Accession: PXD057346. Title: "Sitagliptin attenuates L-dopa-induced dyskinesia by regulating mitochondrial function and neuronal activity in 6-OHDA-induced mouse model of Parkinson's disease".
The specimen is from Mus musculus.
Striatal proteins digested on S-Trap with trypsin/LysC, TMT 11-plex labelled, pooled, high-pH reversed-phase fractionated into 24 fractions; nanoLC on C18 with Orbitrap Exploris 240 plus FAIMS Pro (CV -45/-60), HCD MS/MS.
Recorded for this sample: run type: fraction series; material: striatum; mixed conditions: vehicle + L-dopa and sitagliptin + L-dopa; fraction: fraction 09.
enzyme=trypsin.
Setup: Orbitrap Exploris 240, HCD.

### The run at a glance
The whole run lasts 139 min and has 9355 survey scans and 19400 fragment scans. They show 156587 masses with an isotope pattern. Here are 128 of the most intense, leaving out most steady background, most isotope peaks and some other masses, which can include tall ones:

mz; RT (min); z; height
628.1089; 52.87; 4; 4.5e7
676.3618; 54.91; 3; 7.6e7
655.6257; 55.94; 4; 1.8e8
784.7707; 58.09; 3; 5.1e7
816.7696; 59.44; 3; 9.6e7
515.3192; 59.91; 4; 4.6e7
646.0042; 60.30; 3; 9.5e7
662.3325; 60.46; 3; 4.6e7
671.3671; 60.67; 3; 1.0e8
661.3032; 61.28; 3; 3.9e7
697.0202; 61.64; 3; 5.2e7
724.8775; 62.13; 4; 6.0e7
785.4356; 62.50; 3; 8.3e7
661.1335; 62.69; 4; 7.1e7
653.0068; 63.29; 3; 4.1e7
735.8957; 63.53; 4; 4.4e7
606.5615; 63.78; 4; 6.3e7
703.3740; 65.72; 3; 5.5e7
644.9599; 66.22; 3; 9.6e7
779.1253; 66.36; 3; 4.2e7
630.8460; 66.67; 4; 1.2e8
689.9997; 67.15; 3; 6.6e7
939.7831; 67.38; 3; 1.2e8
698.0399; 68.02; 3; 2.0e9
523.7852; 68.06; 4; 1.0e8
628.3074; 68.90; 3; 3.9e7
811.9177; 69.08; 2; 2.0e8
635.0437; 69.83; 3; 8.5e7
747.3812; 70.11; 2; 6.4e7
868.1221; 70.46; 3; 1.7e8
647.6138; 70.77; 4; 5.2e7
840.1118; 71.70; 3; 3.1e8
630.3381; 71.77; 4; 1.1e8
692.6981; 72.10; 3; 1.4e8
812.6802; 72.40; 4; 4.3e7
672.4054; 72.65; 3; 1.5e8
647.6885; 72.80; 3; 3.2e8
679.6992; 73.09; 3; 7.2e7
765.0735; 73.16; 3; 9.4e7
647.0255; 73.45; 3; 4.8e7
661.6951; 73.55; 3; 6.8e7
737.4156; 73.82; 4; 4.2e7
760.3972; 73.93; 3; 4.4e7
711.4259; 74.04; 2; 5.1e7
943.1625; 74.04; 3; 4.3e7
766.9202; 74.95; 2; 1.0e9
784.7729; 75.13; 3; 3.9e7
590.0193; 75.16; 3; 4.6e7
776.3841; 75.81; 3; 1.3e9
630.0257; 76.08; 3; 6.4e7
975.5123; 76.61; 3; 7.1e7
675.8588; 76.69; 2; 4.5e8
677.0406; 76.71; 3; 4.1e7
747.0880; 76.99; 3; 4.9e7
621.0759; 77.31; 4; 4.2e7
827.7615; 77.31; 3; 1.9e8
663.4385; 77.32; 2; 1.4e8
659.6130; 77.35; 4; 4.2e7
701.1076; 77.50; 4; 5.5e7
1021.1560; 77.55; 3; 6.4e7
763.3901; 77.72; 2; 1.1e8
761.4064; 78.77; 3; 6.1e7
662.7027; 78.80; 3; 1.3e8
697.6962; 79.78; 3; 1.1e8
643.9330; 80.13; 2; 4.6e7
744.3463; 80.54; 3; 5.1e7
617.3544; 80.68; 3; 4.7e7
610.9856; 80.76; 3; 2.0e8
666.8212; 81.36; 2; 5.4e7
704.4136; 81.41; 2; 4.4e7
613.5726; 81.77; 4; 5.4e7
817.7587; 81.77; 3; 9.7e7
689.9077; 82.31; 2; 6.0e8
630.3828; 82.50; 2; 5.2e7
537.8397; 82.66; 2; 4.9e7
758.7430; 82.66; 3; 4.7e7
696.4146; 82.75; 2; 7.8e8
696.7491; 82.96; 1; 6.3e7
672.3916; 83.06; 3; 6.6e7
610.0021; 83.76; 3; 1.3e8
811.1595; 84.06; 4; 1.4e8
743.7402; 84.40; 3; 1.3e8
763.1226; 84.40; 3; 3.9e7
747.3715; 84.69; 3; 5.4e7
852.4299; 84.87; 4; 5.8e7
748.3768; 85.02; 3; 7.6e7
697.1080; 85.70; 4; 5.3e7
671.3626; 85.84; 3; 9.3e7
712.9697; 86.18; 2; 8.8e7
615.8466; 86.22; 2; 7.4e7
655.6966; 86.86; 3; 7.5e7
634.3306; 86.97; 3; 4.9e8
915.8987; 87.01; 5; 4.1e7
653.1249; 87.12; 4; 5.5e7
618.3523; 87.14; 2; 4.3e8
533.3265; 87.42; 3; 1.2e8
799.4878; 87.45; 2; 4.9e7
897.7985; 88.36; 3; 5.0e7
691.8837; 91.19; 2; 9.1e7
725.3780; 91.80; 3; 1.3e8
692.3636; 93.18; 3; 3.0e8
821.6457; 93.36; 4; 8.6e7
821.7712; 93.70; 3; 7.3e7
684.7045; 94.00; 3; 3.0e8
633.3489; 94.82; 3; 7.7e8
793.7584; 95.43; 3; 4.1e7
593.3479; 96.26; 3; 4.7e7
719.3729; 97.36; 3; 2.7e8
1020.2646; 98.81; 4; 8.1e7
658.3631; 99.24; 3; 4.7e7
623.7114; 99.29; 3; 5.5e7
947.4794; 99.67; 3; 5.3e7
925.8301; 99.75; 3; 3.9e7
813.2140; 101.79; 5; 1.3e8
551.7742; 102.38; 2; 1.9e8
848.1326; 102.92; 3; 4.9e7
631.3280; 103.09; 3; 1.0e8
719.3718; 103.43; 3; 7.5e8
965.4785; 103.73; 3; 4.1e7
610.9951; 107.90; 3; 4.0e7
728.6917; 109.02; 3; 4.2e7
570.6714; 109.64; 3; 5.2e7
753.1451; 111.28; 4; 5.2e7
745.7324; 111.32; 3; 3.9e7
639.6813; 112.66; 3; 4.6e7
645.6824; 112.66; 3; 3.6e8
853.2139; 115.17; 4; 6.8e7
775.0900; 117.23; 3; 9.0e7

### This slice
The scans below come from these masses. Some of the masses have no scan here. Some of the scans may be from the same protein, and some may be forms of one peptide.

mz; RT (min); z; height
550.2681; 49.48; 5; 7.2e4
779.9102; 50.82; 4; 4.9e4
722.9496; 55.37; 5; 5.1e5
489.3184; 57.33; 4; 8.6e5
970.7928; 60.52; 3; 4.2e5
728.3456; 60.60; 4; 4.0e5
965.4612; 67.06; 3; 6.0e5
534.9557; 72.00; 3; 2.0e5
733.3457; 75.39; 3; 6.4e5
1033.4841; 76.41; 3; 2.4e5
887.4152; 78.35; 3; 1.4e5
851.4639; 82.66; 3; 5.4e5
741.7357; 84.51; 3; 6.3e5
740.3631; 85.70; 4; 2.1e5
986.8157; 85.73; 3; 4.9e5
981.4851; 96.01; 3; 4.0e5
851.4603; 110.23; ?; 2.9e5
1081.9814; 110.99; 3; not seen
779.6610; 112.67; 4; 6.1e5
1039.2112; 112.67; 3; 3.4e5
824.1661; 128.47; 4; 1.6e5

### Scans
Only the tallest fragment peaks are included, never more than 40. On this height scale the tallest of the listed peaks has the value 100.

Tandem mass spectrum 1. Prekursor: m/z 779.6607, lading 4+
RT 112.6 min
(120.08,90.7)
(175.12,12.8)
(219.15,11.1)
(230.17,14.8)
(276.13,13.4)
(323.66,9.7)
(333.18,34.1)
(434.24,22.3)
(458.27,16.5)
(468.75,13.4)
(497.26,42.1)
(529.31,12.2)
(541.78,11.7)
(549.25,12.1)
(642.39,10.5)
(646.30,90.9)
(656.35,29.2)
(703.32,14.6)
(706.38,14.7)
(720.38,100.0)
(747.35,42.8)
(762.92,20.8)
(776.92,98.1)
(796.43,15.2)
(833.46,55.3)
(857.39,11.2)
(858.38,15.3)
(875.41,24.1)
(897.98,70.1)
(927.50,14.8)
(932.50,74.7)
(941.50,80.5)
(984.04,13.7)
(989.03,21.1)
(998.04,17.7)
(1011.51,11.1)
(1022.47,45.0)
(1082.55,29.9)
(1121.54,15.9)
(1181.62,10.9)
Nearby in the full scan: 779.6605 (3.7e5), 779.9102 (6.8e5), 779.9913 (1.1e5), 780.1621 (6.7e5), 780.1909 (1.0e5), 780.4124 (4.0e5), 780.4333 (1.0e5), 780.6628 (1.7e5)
Fragment annotation:
720.38 b10(2+)
776.92 b11(2+)
646.30 y6
120.08 imm(F)
941.50 b14(2+)
932.50 b14-H2O(2+)
897.98 b13(2+)
833.46 b12(2+)
1022.47 y9
747.35 y7
333.18 y3
656.35 b9(2+)
875.41 y8
989.03 b15-H2O(2+)
998.04 b15(2+)
458.27 b2
1121.54 y10
858.38 y8-NH3
230.17 intact tag
276.13 internal FQ
175.12 y1
529.31 b3
549.25 y5
857.39 y8-H2O
642.39 b4
323.66 y6(2+)
Peptide: [TMT6plex]-LDALQQREQQLLESLVFQTPTDASR
Confidence: very strong, 99%

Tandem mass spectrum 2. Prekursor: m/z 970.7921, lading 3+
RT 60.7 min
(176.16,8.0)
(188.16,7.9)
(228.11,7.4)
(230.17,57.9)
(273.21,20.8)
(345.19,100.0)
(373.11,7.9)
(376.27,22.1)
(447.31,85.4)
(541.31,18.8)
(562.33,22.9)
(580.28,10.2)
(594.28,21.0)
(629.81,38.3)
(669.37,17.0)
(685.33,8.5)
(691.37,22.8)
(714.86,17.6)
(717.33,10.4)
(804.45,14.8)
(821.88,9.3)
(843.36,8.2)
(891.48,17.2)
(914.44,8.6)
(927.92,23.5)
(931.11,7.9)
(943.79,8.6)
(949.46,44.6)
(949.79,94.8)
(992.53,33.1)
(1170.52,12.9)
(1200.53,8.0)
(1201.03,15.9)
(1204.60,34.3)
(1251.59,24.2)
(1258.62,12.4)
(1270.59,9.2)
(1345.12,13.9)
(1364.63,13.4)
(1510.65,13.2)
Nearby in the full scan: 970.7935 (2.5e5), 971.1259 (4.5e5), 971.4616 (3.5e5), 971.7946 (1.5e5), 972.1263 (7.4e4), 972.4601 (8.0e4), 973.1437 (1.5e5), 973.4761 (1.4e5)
Fragment annotation:
345.19 b1
949.79 precursor-CH4SO(3+) 13C
447.31 y2
230.17 intact tag
949.46 precursor-CH4SO(3+)
1204.60 y9
992.53 y7
562.33 y3
691.37 y4
376.27 y1
594.28 b8(2+)
541.31 b3
891.48 y6
669.37 b4
804.45 y5
1364.63 y10
1170.52 b8-NH3
717.33 b10(2+)
373.11 internal C[Carbamidomethyl]PD
Peptide: [TMT6plex]-DPVQC[Carbamidomethyl]SRDVM[Oxidation]IC[Carbamidomethyl]PDTSLEDAK[TMT6plex]
Confidence: very strong, 99%

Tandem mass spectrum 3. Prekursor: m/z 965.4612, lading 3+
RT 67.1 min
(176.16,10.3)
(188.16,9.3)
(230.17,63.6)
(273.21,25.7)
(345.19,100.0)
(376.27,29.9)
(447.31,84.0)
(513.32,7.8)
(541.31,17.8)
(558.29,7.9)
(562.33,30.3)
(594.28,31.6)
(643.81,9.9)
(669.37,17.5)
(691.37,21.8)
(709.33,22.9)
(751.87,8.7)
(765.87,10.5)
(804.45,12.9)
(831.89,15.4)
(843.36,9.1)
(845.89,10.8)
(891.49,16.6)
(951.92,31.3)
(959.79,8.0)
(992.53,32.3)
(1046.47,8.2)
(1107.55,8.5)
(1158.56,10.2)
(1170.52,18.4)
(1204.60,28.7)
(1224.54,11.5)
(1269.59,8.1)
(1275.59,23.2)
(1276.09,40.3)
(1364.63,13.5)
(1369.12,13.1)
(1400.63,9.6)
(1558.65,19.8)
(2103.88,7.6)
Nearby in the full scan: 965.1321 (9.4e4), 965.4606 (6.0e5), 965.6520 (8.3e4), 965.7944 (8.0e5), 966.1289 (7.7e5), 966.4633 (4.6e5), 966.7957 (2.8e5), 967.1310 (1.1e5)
Against scan 2, this peptide measures about 15.99 Da lighter. Recurring here: that scan's y2, y3, y4, y5, y6, y7, y9 and y10. Moved by the same mass, divided by the ion's charge: that scan's b10(2+) to 709.33.
Fragment annotation:
345.19 b1
447.31 y2
230.17 intact tag
1276.09 y20(2+) 13C
992.53 y7
594.28 b8(2+)
951.92 b14(2+)
562.33 y3
376.27 y1
1204.60 y9
1275.59 y20(2+)
709.33 b10(2+)
691.37 y4
1170.52 b8-NH3
541.31 b3
669.37 b4
891.49 y6
1364.63 y10
804.45 y5
1224.54 b19(2+)
845.89 b12(2+)
765.87 b11(2+)
643.81 b9(2+)
1400.63 b10-NH3
1107.55 y8
1269.59 b9-NH3
959.79 precursor-NH3(3+)
513.32 a3
Peptide: [TMT6plex]-DPVQC[Carbamidomethyl]SRDVMIC[Carbamidomethyl]PDTSLEDAK[TMT6plex]
Confidence: very strong, 99%

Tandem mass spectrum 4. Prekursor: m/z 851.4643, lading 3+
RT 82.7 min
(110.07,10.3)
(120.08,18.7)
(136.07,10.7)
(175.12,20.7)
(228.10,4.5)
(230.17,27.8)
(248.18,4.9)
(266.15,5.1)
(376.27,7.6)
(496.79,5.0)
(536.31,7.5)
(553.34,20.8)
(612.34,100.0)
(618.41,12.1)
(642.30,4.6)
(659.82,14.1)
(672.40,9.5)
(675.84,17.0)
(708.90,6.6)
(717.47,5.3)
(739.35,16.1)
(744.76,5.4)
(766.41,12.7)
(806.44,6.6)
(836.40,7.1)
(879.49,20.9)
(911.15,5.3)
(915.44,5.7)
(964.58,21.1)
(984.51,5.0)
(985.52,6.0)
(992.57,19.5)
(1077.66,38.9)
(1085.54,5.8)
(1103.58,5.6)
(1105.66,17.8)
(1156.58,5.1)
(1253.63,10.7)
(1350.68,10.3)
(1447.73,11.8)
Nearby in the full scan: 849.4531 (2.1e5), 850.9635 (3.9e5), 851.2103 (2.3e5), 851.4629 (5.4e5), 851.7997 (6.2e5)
Fragment annotation:
612.34 y6
1077.66 a10
964.58 a9
879.49 b8
553.34 b10(2+)
175.12 y1
992.57 b9
1105.66 b10
675.84 y14(2+)
766.41 b7
1447.73 y15
1253.63 y13
1350.68 y14
1085.54 y11
915.44 y9
1156.58 y12
266.15 internal PPA
496.79 b9(2+)
Peptide: SRQPSPLLLLPPPAGLTSDPGPSVR
Confidence: strong, 90%

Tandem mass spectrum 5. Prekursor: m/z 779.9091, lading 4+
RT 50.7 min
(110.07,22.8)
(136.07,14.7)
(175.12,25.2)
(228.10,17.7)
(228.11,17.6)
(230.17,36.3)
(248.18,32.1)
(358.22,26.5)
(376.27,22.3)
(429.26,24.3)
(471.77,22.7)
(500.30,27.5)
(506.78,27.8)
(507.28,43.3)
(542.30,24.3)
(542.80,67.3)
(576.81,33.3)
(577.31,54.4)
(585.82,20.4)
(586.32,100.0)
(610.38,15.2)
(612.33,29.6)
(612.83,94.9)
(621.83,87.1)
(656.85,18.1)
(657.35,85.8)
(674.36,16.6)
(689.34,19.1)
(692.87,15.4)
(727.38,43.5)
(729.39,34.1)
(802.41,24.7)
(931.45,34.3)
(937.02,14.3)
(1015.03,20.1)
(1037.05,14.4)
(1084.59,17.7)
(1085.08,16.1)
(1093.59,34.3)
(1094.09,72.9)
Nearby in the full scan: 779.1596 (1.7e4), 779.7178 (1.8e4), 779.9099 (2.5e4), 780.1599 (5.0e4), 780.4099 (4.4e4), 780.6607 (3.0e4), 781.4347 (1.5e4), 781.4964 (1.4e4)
Fragment annotation:
1094.09 y17(2+) 13C
230.17 intact tag
1093.59 y17(2+)
931.45 b7
729.39 y17(3+)
500.30 b3
358.22 b1
175.12 y1
802.41 b6
429.26 b2
674.36 b5
1085.08 y17-NH3(2+)
937.02 y14(2+)
Peptide: [TMT6plex]-QAASSQEPSELEELRGK[TMT6plex]NESLTVR
Confidence: strong, 90%

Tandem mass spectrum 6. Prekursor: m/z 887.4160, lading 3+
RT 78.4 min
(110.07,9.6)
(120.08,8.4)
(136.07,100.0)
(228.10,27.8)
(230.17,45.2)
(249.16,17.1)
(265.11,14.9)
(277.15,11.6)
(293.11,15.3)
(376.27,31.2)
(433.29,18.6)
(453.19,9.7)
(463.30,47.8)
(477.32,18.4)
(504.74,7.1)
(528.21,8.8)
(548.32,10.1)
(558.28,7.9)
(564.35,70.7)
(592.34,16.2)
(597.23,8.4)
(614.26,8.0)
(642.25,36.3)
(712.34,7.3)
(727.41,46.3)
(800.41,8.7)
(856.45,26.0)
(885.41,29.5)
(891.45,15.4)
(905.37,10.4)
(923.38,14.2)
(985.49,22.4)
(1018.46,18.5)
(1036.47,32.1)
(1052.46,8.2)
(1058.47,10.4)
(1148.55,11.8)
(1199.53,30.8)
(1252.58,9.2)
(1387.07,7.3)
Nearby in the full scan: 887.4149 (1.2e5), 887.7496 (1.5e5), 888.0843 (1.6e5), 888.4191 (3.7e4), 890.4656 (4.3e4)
Fragment annotation:
136.07 imm(Y)
564.35 y3
463.30 y2
727.41 y4
230.17 intact tag
642.25 b6
1036.47 b10
376.27 y1
1199.53 b11
856.45 y5
985.49 y6
1018.46 b10-H2O
249.16 internal IY-CO
293.11 internal YE
265.11 internal YT
923.38 b9
1148.55 y7
277.15 internal IY
905.37 b9-H2O
453.19 b9-H2O(2+)
110.07 imm(H)
528.21 b5
120.08 imm(F)
614.26 a6
558.28 internal PPSIY
Peptide: FGGEHNPPSIYLEAYEEYTSK[TMT6plex]
Confidence: very strong, 99%

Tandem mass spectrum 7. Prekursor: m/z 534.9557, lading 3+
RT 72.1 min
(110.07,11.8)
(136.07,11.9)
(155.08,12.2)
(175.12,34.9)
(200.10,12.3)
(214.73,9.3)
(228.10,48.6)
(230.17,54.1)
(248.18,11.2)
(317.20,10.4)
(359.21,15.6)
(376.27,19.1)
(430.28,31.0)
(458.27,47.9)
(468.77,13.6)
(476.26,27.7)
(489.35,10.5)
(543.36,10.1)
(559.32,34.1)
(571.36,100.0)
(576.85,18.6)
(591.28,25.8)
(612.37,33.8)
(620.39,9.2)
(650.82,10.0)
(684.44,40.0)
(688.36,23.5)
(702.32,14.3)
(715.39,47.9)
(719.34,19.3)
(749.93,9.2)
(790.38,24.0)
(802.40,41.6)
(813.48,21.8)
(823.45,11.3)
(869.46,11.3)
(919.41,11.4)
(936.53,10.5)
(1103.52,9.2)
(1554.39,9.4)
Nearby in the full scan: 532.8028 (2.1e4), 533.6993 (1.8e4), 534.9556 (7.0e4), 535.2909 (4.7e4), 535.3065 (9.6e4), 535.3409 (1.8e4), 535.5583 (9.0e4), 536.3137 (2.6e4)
Fragment annotation:
571.36 b3
230.17 intact tag
458.27 b2
684.44 b4
175.12 y1
430.28 a2
476.26 y4
591.28 y5
790.38 y7
813.48 b5
719.34 y6
359.21 b1
702.32 y6-NH3
200.10 internal AQ
919.41 y8
543.36 a3
Peptide: [TMT6plex]-EVLLEAQDMAVR
Confidence: very strong, 99%

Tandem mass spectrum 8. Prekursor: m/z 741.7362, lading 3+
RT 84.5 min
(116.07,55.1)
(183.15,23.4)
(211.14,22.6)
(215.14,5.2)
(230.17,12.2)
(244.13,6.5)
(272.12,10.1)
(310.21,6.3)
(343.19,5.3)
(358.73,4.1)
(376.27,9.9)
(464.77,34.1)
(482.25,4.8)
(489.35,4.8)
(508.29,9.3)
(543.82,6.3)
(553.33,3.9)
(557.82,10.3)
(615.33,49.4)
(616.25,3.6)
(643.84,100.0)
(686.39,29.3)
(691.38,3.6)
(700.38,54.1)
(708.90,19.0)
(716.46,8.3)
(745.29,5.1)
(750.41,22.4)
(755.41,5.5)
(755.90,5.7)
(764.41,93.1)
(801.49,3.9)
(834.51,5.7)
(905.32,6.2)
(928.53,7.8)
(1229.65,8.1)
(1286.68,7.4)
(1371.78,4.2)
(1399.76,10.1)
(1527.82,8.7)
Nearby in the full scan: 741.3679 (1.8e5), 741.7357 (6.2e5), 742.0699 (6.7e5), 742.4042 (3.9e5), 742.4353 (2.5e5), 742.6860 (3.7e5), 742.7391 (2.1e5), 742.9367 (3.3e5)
Fragment annotation:
643.84 b8(2+)
764.41 b10(2+)
116.07 y1
700.38 b9(2+)
615.33 b7(2+)
464.77 b4(2+)
183.15 internal PL-CO
211.14 internal PL
230.17 intact tag
557.82 b6(2+)
1399.76 b9
272.12 internal VDG
508.29 b5(2+)
1527.82 b10
716.46 b2
1229.65 b7
928.53 b4
1286.68 b8
310.21 internal PLV
755.90 b10-NH3(2+)
755.41 b10-H2O(2+)
215.14 y2
482.25 internal PLVN[Deamidated]G
358.73 b2(2+)
691.38 b9-H2O(2+)
Peptide: [TMT6plex]-EK[TMT6plex]PDSVDGLQPLVN[Deamidated]GVP
Confidence: strong, 90%

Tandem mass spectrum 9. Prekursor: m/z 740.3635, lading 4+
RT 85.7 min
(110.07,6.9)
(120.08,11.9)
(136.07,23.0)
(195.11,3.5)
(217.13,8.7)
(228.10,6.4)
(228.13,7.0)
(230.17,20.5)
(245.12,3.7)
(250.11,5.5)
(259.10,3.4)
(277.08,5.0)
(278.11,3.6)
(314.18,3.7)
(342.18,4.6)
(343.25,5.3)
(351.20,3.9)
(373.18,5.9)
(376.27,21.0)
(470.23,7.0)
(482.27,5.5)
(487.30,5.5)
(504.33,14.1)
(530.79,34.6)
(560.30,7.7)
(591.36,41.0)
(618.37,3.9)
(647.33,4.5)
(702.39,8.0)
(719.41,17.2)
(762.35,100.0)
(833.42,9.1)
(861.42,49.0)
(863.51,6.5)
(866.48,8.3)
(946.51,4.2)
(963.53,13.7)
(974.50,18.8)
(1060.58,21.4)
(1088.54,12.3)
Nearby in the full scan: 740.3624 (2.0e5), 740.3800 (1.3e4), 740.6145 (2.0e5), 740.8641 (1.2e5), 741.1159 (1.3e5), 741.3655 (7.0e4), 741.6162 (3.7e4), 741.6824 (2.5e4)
Fragment annotation:
762.35 b5
861.42 b6
591.36 y3
530.79 y7(2+)
136.07 imm(Y)
1060.58 y7
376.27 y1
230.17 intact tag
974.50 b7
719.41 y4
504.33 y2
963.53 y6
1088.54 b8
120.08 imm(F)
833.42 a6
217.13 internal PF-CO
866.48 y5
702.39 y4-NH3
560.30 b3
470.23 internal PPFQ
228.13 internal IN
373.18 internal PFQ
250.11 internal NY-CO
482.27 y6(2+)
487.30 y2-NH3
343.25 b1
277.08 internal M[Oxidation]E
342.18 internal PPF
647.33 b4
946.51 y6-NH3
351.20 y4-H2O(2+)
245.12 internal PF
278.11 internal NY
195.11 internal PP
259.10 internal SGN
Peptide: [TMT6plex]-LGC[Carbamidomethyl]SDVINYSGNLM[Oxidation]EPPFQSQK[TMT6plex]
Confidence: very strong, 99%

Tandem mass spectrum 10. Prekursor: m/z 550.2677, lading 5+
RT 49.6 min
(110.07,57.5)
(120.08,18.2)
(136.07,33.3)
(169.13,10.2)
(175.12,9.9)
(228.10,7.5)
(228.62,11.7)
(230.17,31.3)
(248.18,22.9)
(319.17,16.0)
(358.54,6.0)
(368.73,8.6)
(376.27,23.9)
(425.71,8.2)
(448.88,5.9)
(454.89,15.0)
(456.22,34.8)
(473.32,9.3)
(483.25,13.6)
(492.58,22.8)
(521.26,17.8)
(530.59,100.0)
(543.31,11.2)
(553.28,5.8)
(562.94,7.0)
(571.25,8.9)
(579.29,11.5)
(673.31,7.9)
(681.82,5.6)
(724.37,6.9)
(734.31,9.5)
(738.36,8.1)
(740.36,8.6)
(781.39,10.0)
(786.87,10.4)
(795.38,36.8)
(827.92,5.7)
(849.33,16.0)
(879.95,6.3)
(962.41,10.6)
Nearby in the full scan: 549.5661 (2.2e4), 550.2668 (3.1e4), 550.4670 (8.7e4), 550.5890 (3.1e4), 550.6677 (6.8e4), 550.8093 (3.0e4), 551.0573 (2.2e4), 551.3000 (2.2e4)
Fragment annotation:
530.59 b12(3+)
110.07 imm(H)
795.38 b12(2+)
456.22 y4
136.07 imm(Y)
230.17 intact tag
492.58 b11(3+)
120.08 imm(F)
319.17 y3
849.33 y7
454.89 b10(3+)
228.62 y4(2+)
962.41 y8
786.87 b12-NH3(2+)
175.12 y1
734.31 y6
571.25 y5
425.71 b5(2+)
738.36 b11(2+)
673.31 b10-NH3(2+)
562.94 b13(3+)
681.82 b10(2+)
Peptide: [TMT6plex]-RDSFDDRGPSLNPVLDYDHGSR
Confidence: very strong, 99%

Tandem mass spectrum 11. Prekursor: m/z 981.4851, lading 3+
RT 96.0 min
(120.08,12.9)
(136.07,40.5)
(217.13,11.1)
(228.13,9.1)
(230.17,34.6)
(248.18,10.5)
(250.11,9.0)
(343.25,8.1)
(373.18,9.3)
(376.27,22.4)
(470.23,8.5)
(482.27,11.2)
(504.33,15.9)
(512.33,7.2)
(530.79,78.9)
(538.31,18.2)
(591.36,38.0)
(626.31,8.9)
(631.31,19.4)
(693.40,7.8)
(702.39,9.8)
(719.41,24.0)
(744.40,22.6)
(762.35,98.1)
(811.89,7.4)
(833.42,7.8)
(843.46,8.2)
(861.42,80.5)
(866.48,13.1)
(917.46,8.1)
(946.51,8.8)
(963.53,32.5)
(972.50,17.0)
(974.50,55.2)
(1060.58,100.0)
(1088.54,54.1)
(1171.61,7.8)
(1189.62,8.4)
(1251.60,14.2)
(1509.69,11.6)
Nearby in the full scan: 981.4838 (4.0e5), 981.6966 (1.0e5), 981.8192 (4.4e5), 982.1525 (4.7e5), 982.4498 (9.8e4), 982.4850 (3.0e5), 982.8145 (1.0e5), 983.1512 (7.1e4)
Against scan 9, the neutral mass is about 15.99 Da lighter. Shared peaks include that scan's y2, y3, y4, y5, y6, y6(2+), y7 and y7(2+).
Fragment annotation:
1060.58 y7
762.35 b5
861.42 b6
530.79 y7(2+)
974.50 b7
1088.54 b8
136.07 imm(Y)
591.36 y3
230.17 intact tag
963.53 y6
719.41 y4
376.27 y1
504.33 y2
1251.60 b9
866.48 y5
120.08 imm(F)
1509.69 b12
482.27 y6(2+)
702.39 y4-NH3
373.18 internal PFQ
228.13 internal IN
946.51 y6-NH3
470.23 internal PPFQ
1189.62 y8
343.25 b1
1171.61 y8-H2O
833.42 a6
Peptide: [TMT6plex]-LGC[Carbamidomethyl]SDVINYSGNLMEPPFQSQK[TMT6plex]
Confidence: very strong, 99%

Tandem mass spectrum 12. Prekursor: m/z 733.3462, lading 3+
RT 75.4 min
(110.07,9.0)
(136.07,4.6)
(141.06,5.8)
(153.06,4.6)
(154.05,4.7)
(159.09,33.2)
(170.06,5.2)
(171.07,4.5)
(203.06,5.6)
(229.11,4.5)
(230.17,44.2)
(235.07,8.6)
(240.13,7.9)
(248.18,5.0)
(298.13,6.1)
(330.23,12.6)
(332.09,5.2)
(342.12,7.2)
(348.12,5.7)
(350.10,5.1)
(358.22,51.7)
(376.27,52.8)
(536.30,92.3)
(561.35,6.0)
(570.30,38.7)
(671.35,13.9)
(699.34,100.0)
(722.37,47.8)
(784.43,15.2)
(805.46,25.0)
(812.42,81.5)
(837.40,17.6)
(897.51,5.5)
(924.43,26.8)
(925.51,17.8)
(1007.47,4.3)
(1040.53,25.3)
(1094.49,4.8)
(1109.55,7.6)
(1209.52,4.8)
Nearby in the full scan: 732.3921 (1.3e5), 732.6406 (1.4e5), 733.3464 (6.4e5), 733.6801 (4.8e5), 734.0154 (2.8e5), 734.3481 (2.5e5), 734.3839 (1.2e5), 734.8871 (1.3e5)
Fragment annotation:
699.34 b4
536.30 y2
812.42 b5
376.27 y1
358.22 b1
722.37 y3
230.17 intact tag
570.30 b3
159.09 imm(W)
924.43 y5
1040.53 b7
925.51 b6
837.40 y4
784.43 a5
671.35 a4
330.23 a1
235.07 internal SM[Oxidation]
1109.55 b8-H2O
342.12 internal PDE
203.06 internal DS
897.51 a6
332.09 internal DSM[Oxidation]-H2O
350.10 internal DSM[Oxidation]
1094.49 y7-CH4SO
1209.52 y8-CH4SO
229.11 internal LD
1007.47 y6-CH4SO
Peptide: [TMT6plex]-QPDELLDSM[Oxidation]SDWC[Carbamidomethyl]K[TMT6plex]
Confidence: very strong, 99%

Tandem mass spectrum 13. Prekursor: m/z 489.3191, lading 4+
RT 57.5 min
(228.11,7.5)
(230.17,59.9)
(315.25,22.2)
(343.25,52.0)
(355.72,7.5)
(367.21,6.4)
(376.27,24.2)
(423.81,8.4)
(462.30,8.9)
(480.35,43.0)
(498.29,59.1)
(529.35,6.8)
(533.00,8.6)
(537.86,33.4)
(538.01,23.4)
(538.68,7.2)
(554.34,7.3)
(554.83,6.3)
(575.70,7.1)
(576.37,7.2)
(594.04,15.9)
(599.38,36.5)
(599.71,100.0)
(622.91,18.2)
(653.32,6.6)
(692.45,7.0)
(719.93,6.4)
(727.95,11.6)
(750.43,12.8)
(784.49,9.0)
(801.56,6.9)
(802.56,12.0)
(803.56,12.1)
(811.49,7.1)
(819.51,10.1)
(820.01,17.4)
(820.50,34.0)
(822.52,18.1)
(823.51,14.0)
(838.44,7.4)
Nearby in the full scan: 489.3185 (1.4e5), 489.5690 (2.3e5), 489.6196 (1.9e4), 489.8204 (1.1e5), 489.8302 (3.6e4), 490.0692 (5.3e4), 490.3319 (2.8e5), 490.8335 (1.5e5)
Fragment annotation:
230.17 intact tag
498.29 b7(2+)
343.25 b1
480.35 y4(2+)
537.86 y5(2+)
376.27 y1
538.01 y10(3+)
315.25 a1
622.91 y7(2+)
750.43 b5-NH3
423.81 y3(2+)
355.72 b4(2+)
554.34 b3
692.45 y8-NH3(2+)
529.35 y5-NH3(2+)
653.32 internal PNRGID
554.83 b8(2+)
Peptide: [TMT6plex]-IPNRGIDLLK[TMT6plex]K[TMT6plex]
Confidence: very strong, 99%

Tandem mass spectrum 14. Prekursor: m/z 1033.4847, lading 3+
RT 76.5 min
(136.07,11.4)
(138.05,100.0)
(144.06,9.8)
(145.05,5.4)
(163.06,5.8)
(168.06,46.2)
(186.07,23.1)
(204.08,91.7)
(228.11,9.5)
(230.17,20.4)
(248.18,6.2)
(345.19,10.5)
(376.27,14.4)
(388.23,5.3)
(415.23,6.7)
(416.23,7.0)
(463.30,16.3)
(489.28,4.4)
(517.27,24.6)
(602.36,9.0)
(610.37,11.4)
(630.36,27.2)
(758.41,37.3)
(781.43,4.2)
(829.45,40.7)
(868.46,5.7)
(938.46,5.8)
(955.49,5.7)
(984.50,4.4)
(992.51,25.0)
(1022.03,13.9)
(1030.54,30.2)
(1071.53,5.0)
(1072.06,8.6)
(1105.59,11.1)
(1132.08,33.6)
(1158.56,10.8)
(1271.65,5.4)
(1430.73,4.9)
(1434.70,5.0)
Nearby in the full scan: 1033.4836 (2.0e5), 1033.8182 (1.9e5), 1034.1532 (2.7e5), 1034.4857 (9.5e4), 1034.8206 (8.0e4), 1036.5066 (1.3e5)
Fragment annotation:
138.05 oxonium HexNAc fragment
204.08 oxonium HexNAc
168.06 oxonium HexNAc-2H2O
829.45 b6
758.41 b5
1132.08 Y1(2+)
1030.54 Y0(2+)
630.36 b4
992.51 b7
517.27 b3
186.07 oxonium HexNAc-H2O
230.17 intact tag
463.30 y2
376.27 y1
136.07 imm(Y)
610.37 y3
1105.59 b8
345.19 b1
144.06 oxonium HexNAc fragment
602.36 a4
416.23 b2
938.46 y7-NH3
868.46 y6
955.49 y7
388.23 a2
1430.73 y11
489.28 a3
781.43 y5
Peptide: [TMT6plex]-DATIQAYLSSGNFSK[TMT6plex], glycosylated (about 1038 Da of glycan, composition uncertain)
Confidence: strong, 90%

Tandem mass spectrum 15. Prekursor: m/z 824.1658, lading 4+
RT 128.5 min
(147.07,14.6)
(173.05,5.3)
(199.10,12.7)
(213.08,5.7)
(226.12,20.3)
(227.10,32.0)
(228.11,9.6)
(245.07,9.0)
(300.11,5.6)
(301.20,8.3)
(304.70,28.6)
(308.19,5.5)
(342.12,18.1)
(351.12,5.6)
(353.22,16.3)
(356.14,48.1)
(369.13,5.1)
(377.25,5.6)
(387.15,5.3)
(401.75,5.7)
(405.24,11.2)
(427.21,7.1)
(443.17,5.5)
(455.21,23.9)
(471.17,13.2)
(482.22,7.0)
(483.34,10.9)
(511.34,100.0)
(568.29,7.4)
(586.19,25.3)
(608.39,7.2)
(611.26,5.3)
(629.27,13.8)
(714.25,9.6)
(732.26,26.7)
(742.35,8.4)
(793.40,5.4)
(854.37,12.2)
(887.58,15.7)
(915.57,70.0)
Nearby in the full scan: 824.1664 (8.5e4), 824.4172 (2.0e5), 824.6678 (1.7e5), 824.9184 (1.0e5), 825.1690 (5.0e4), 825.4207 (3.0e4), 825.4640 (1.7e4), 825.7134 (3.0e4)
Fragment annotation:
511.34 b3
915.57 b7
356.14 internal PEE
732.26 y7
586.19 internal PEDED
455.21 internal PEEV
342.12 internal PED
887.58 a7
147.07 y2
629.27 internal PDSSLE
471.17 internal PEDE
405.24 internal PLPP
483.34 a3
714.25 y7-H2O
301.20 b1
568.29 internal PEEVI
608.39 b4
300.11 internal PDS
308.19 internal PLP
387.15 internal PDSS
Peptide: [TMT6plex]-APLPPPLPEEVIPQPDSSLEILPEDEDGA
Confidence: weak, 60%

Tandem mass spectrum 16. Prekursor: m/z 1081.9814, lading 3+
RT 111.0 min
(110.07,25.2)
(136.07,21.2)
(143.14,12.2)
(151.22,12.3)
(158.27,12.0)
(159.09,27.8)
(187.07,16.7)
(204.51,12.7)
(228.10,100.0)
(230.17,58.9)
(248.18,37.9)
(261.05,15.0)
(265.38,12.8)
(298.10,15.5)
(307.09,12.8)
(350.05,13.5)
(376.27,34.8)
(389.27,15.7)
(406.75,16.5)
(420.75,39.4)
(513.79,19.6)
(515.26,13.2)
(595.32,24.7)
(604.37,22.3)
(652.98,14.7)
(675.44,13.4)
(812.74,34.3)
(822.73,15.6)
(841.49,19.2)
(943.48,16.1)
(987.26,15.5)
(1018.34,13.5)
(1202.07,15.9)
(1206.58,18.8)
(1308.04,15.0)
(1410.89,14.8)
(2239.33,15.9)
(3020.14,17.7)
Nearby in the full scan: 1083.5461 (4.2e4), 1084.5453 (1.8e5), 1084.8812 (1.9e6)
Fragment annotation: no assignments
Peptide: no confident match

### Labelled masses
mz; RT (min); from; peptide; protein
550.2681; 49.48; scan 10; [TMT6plex]-RDSFDDRGPSLNPVLDYDHGSR; Matr3
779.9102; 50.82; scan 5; [TMT6plex]-QAASSQEPSELEELRGK[TMT6plex]NESLTVR; Numa1
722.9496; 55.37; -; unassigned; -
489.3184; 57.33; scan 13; [TMT6plex]-IPNRGIDLLK[TMT6plex]K[TMT6plex]; Matr3
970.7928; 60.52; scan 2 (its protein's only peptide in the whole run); [TMT6plex]-DPVQC[Carbamidomethyl]SRDVM[Oxidation]IC[Carbamidomethyl]PDTSLEDAK[TMT6plex]; Park7 (rests on one peptide)
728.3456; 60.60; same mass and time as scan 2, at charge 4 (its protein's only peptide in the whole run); [TMT6plex]-DPVQC[Carbamidomethyl]SRDVM[Oxidation]IC[Carbamidomethyl]PDTSLEDAK[TMT6plex]; Park7 (rests on one peptide)
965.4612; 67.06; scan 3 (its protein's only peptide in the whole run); [TMT6plex]-DPVQC[Carbamidomethyl]SRDVMIC[Carbamidomethyl]PDTSLEDAK[TMT6plex]; Park7 (rests on one peptide)
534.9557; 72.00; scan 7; [TMT6plex]-EVLLEAQDMAVR; Mrpl22
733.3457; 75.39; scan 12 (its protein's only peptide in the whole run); [TMT6plex]-QPDELLDSM[Oxidation]SDWC[Carbamidomethyl]K[TMT6plex]; Rexo2 (rests on one peptide)
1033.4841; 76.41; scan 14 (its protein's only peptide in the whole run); [TMT6plex]-DATIQAYLSSGNFSK[TMT6plex] with an N-glycan of about 1038 Da, composition not settled; Lamp1 (rests on one peptide)
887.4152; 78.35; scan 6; FGGEHNPPSIYLEAYEEYTSK[TMT6plex]; Braf
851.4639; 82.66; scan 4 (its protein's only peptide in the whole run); SRQPSPLLLLPPPAGLTSDPGPSVR; Cic (rests on one peptide)
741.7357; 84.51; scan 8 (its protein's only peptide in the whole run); [TMT6plex]-EK[TMT6plex]PDSVDGLQPLVN[Deamidated]GVP; Fmr1 (rests on one peptide)
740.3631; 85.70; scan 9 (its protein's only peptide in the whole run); [TMT6plex]-LGC[Carbamidomethyl]SDVINYSGNLM[Oxidation]EPPFQSQK[TMT6plex]; Txndc9 (rests on one peptide)
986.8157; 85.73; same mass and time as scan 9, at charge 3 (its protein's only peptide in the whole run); [TMT6plex]-LGC[Carbamidomethyl]SDVINYSGNLM[Oxidation]EPPFQSQK[TMT6plex]; Txndc9 (rests on one peptide)
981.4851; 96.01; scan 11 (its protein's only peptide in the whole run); [TMT6plex]-LGC[Carbamidomethyl]SDVINYSGNLMEPPFQSQK[TMT6plex]; Txndc9 (rests on one peptide)
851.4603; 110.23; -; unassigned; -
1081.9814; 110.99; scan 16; unassigned; -
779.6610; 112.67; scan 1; [TMT6plex]-LDALQQREQQLLESLVFQTPTDASR; Braf
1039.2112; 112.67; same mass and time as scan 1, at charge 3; [TMT6plex]-LDALQQREQQLLESLVFQTPTDASR; Braf
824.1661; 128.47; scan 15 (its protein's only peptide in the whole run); [TMT6plex]-APLPPPLPEEVIPQPDSSLEILPEDEDGA (uncertain); Tbc1d17, if the peptide is right (rests on one peptide)

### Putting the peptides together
- Scans 1 and 6: 2 peptides of Serine/threonine-protein kinase B-raf (Braf, P28028). These scans cover residues 85-130 of its 751 residues.
- Scans 10 and 13: 2 peptides of Matrin-3 (Matr3, Q8K310). These scans cover residues 186-207 and 579-589 of its 846 residues.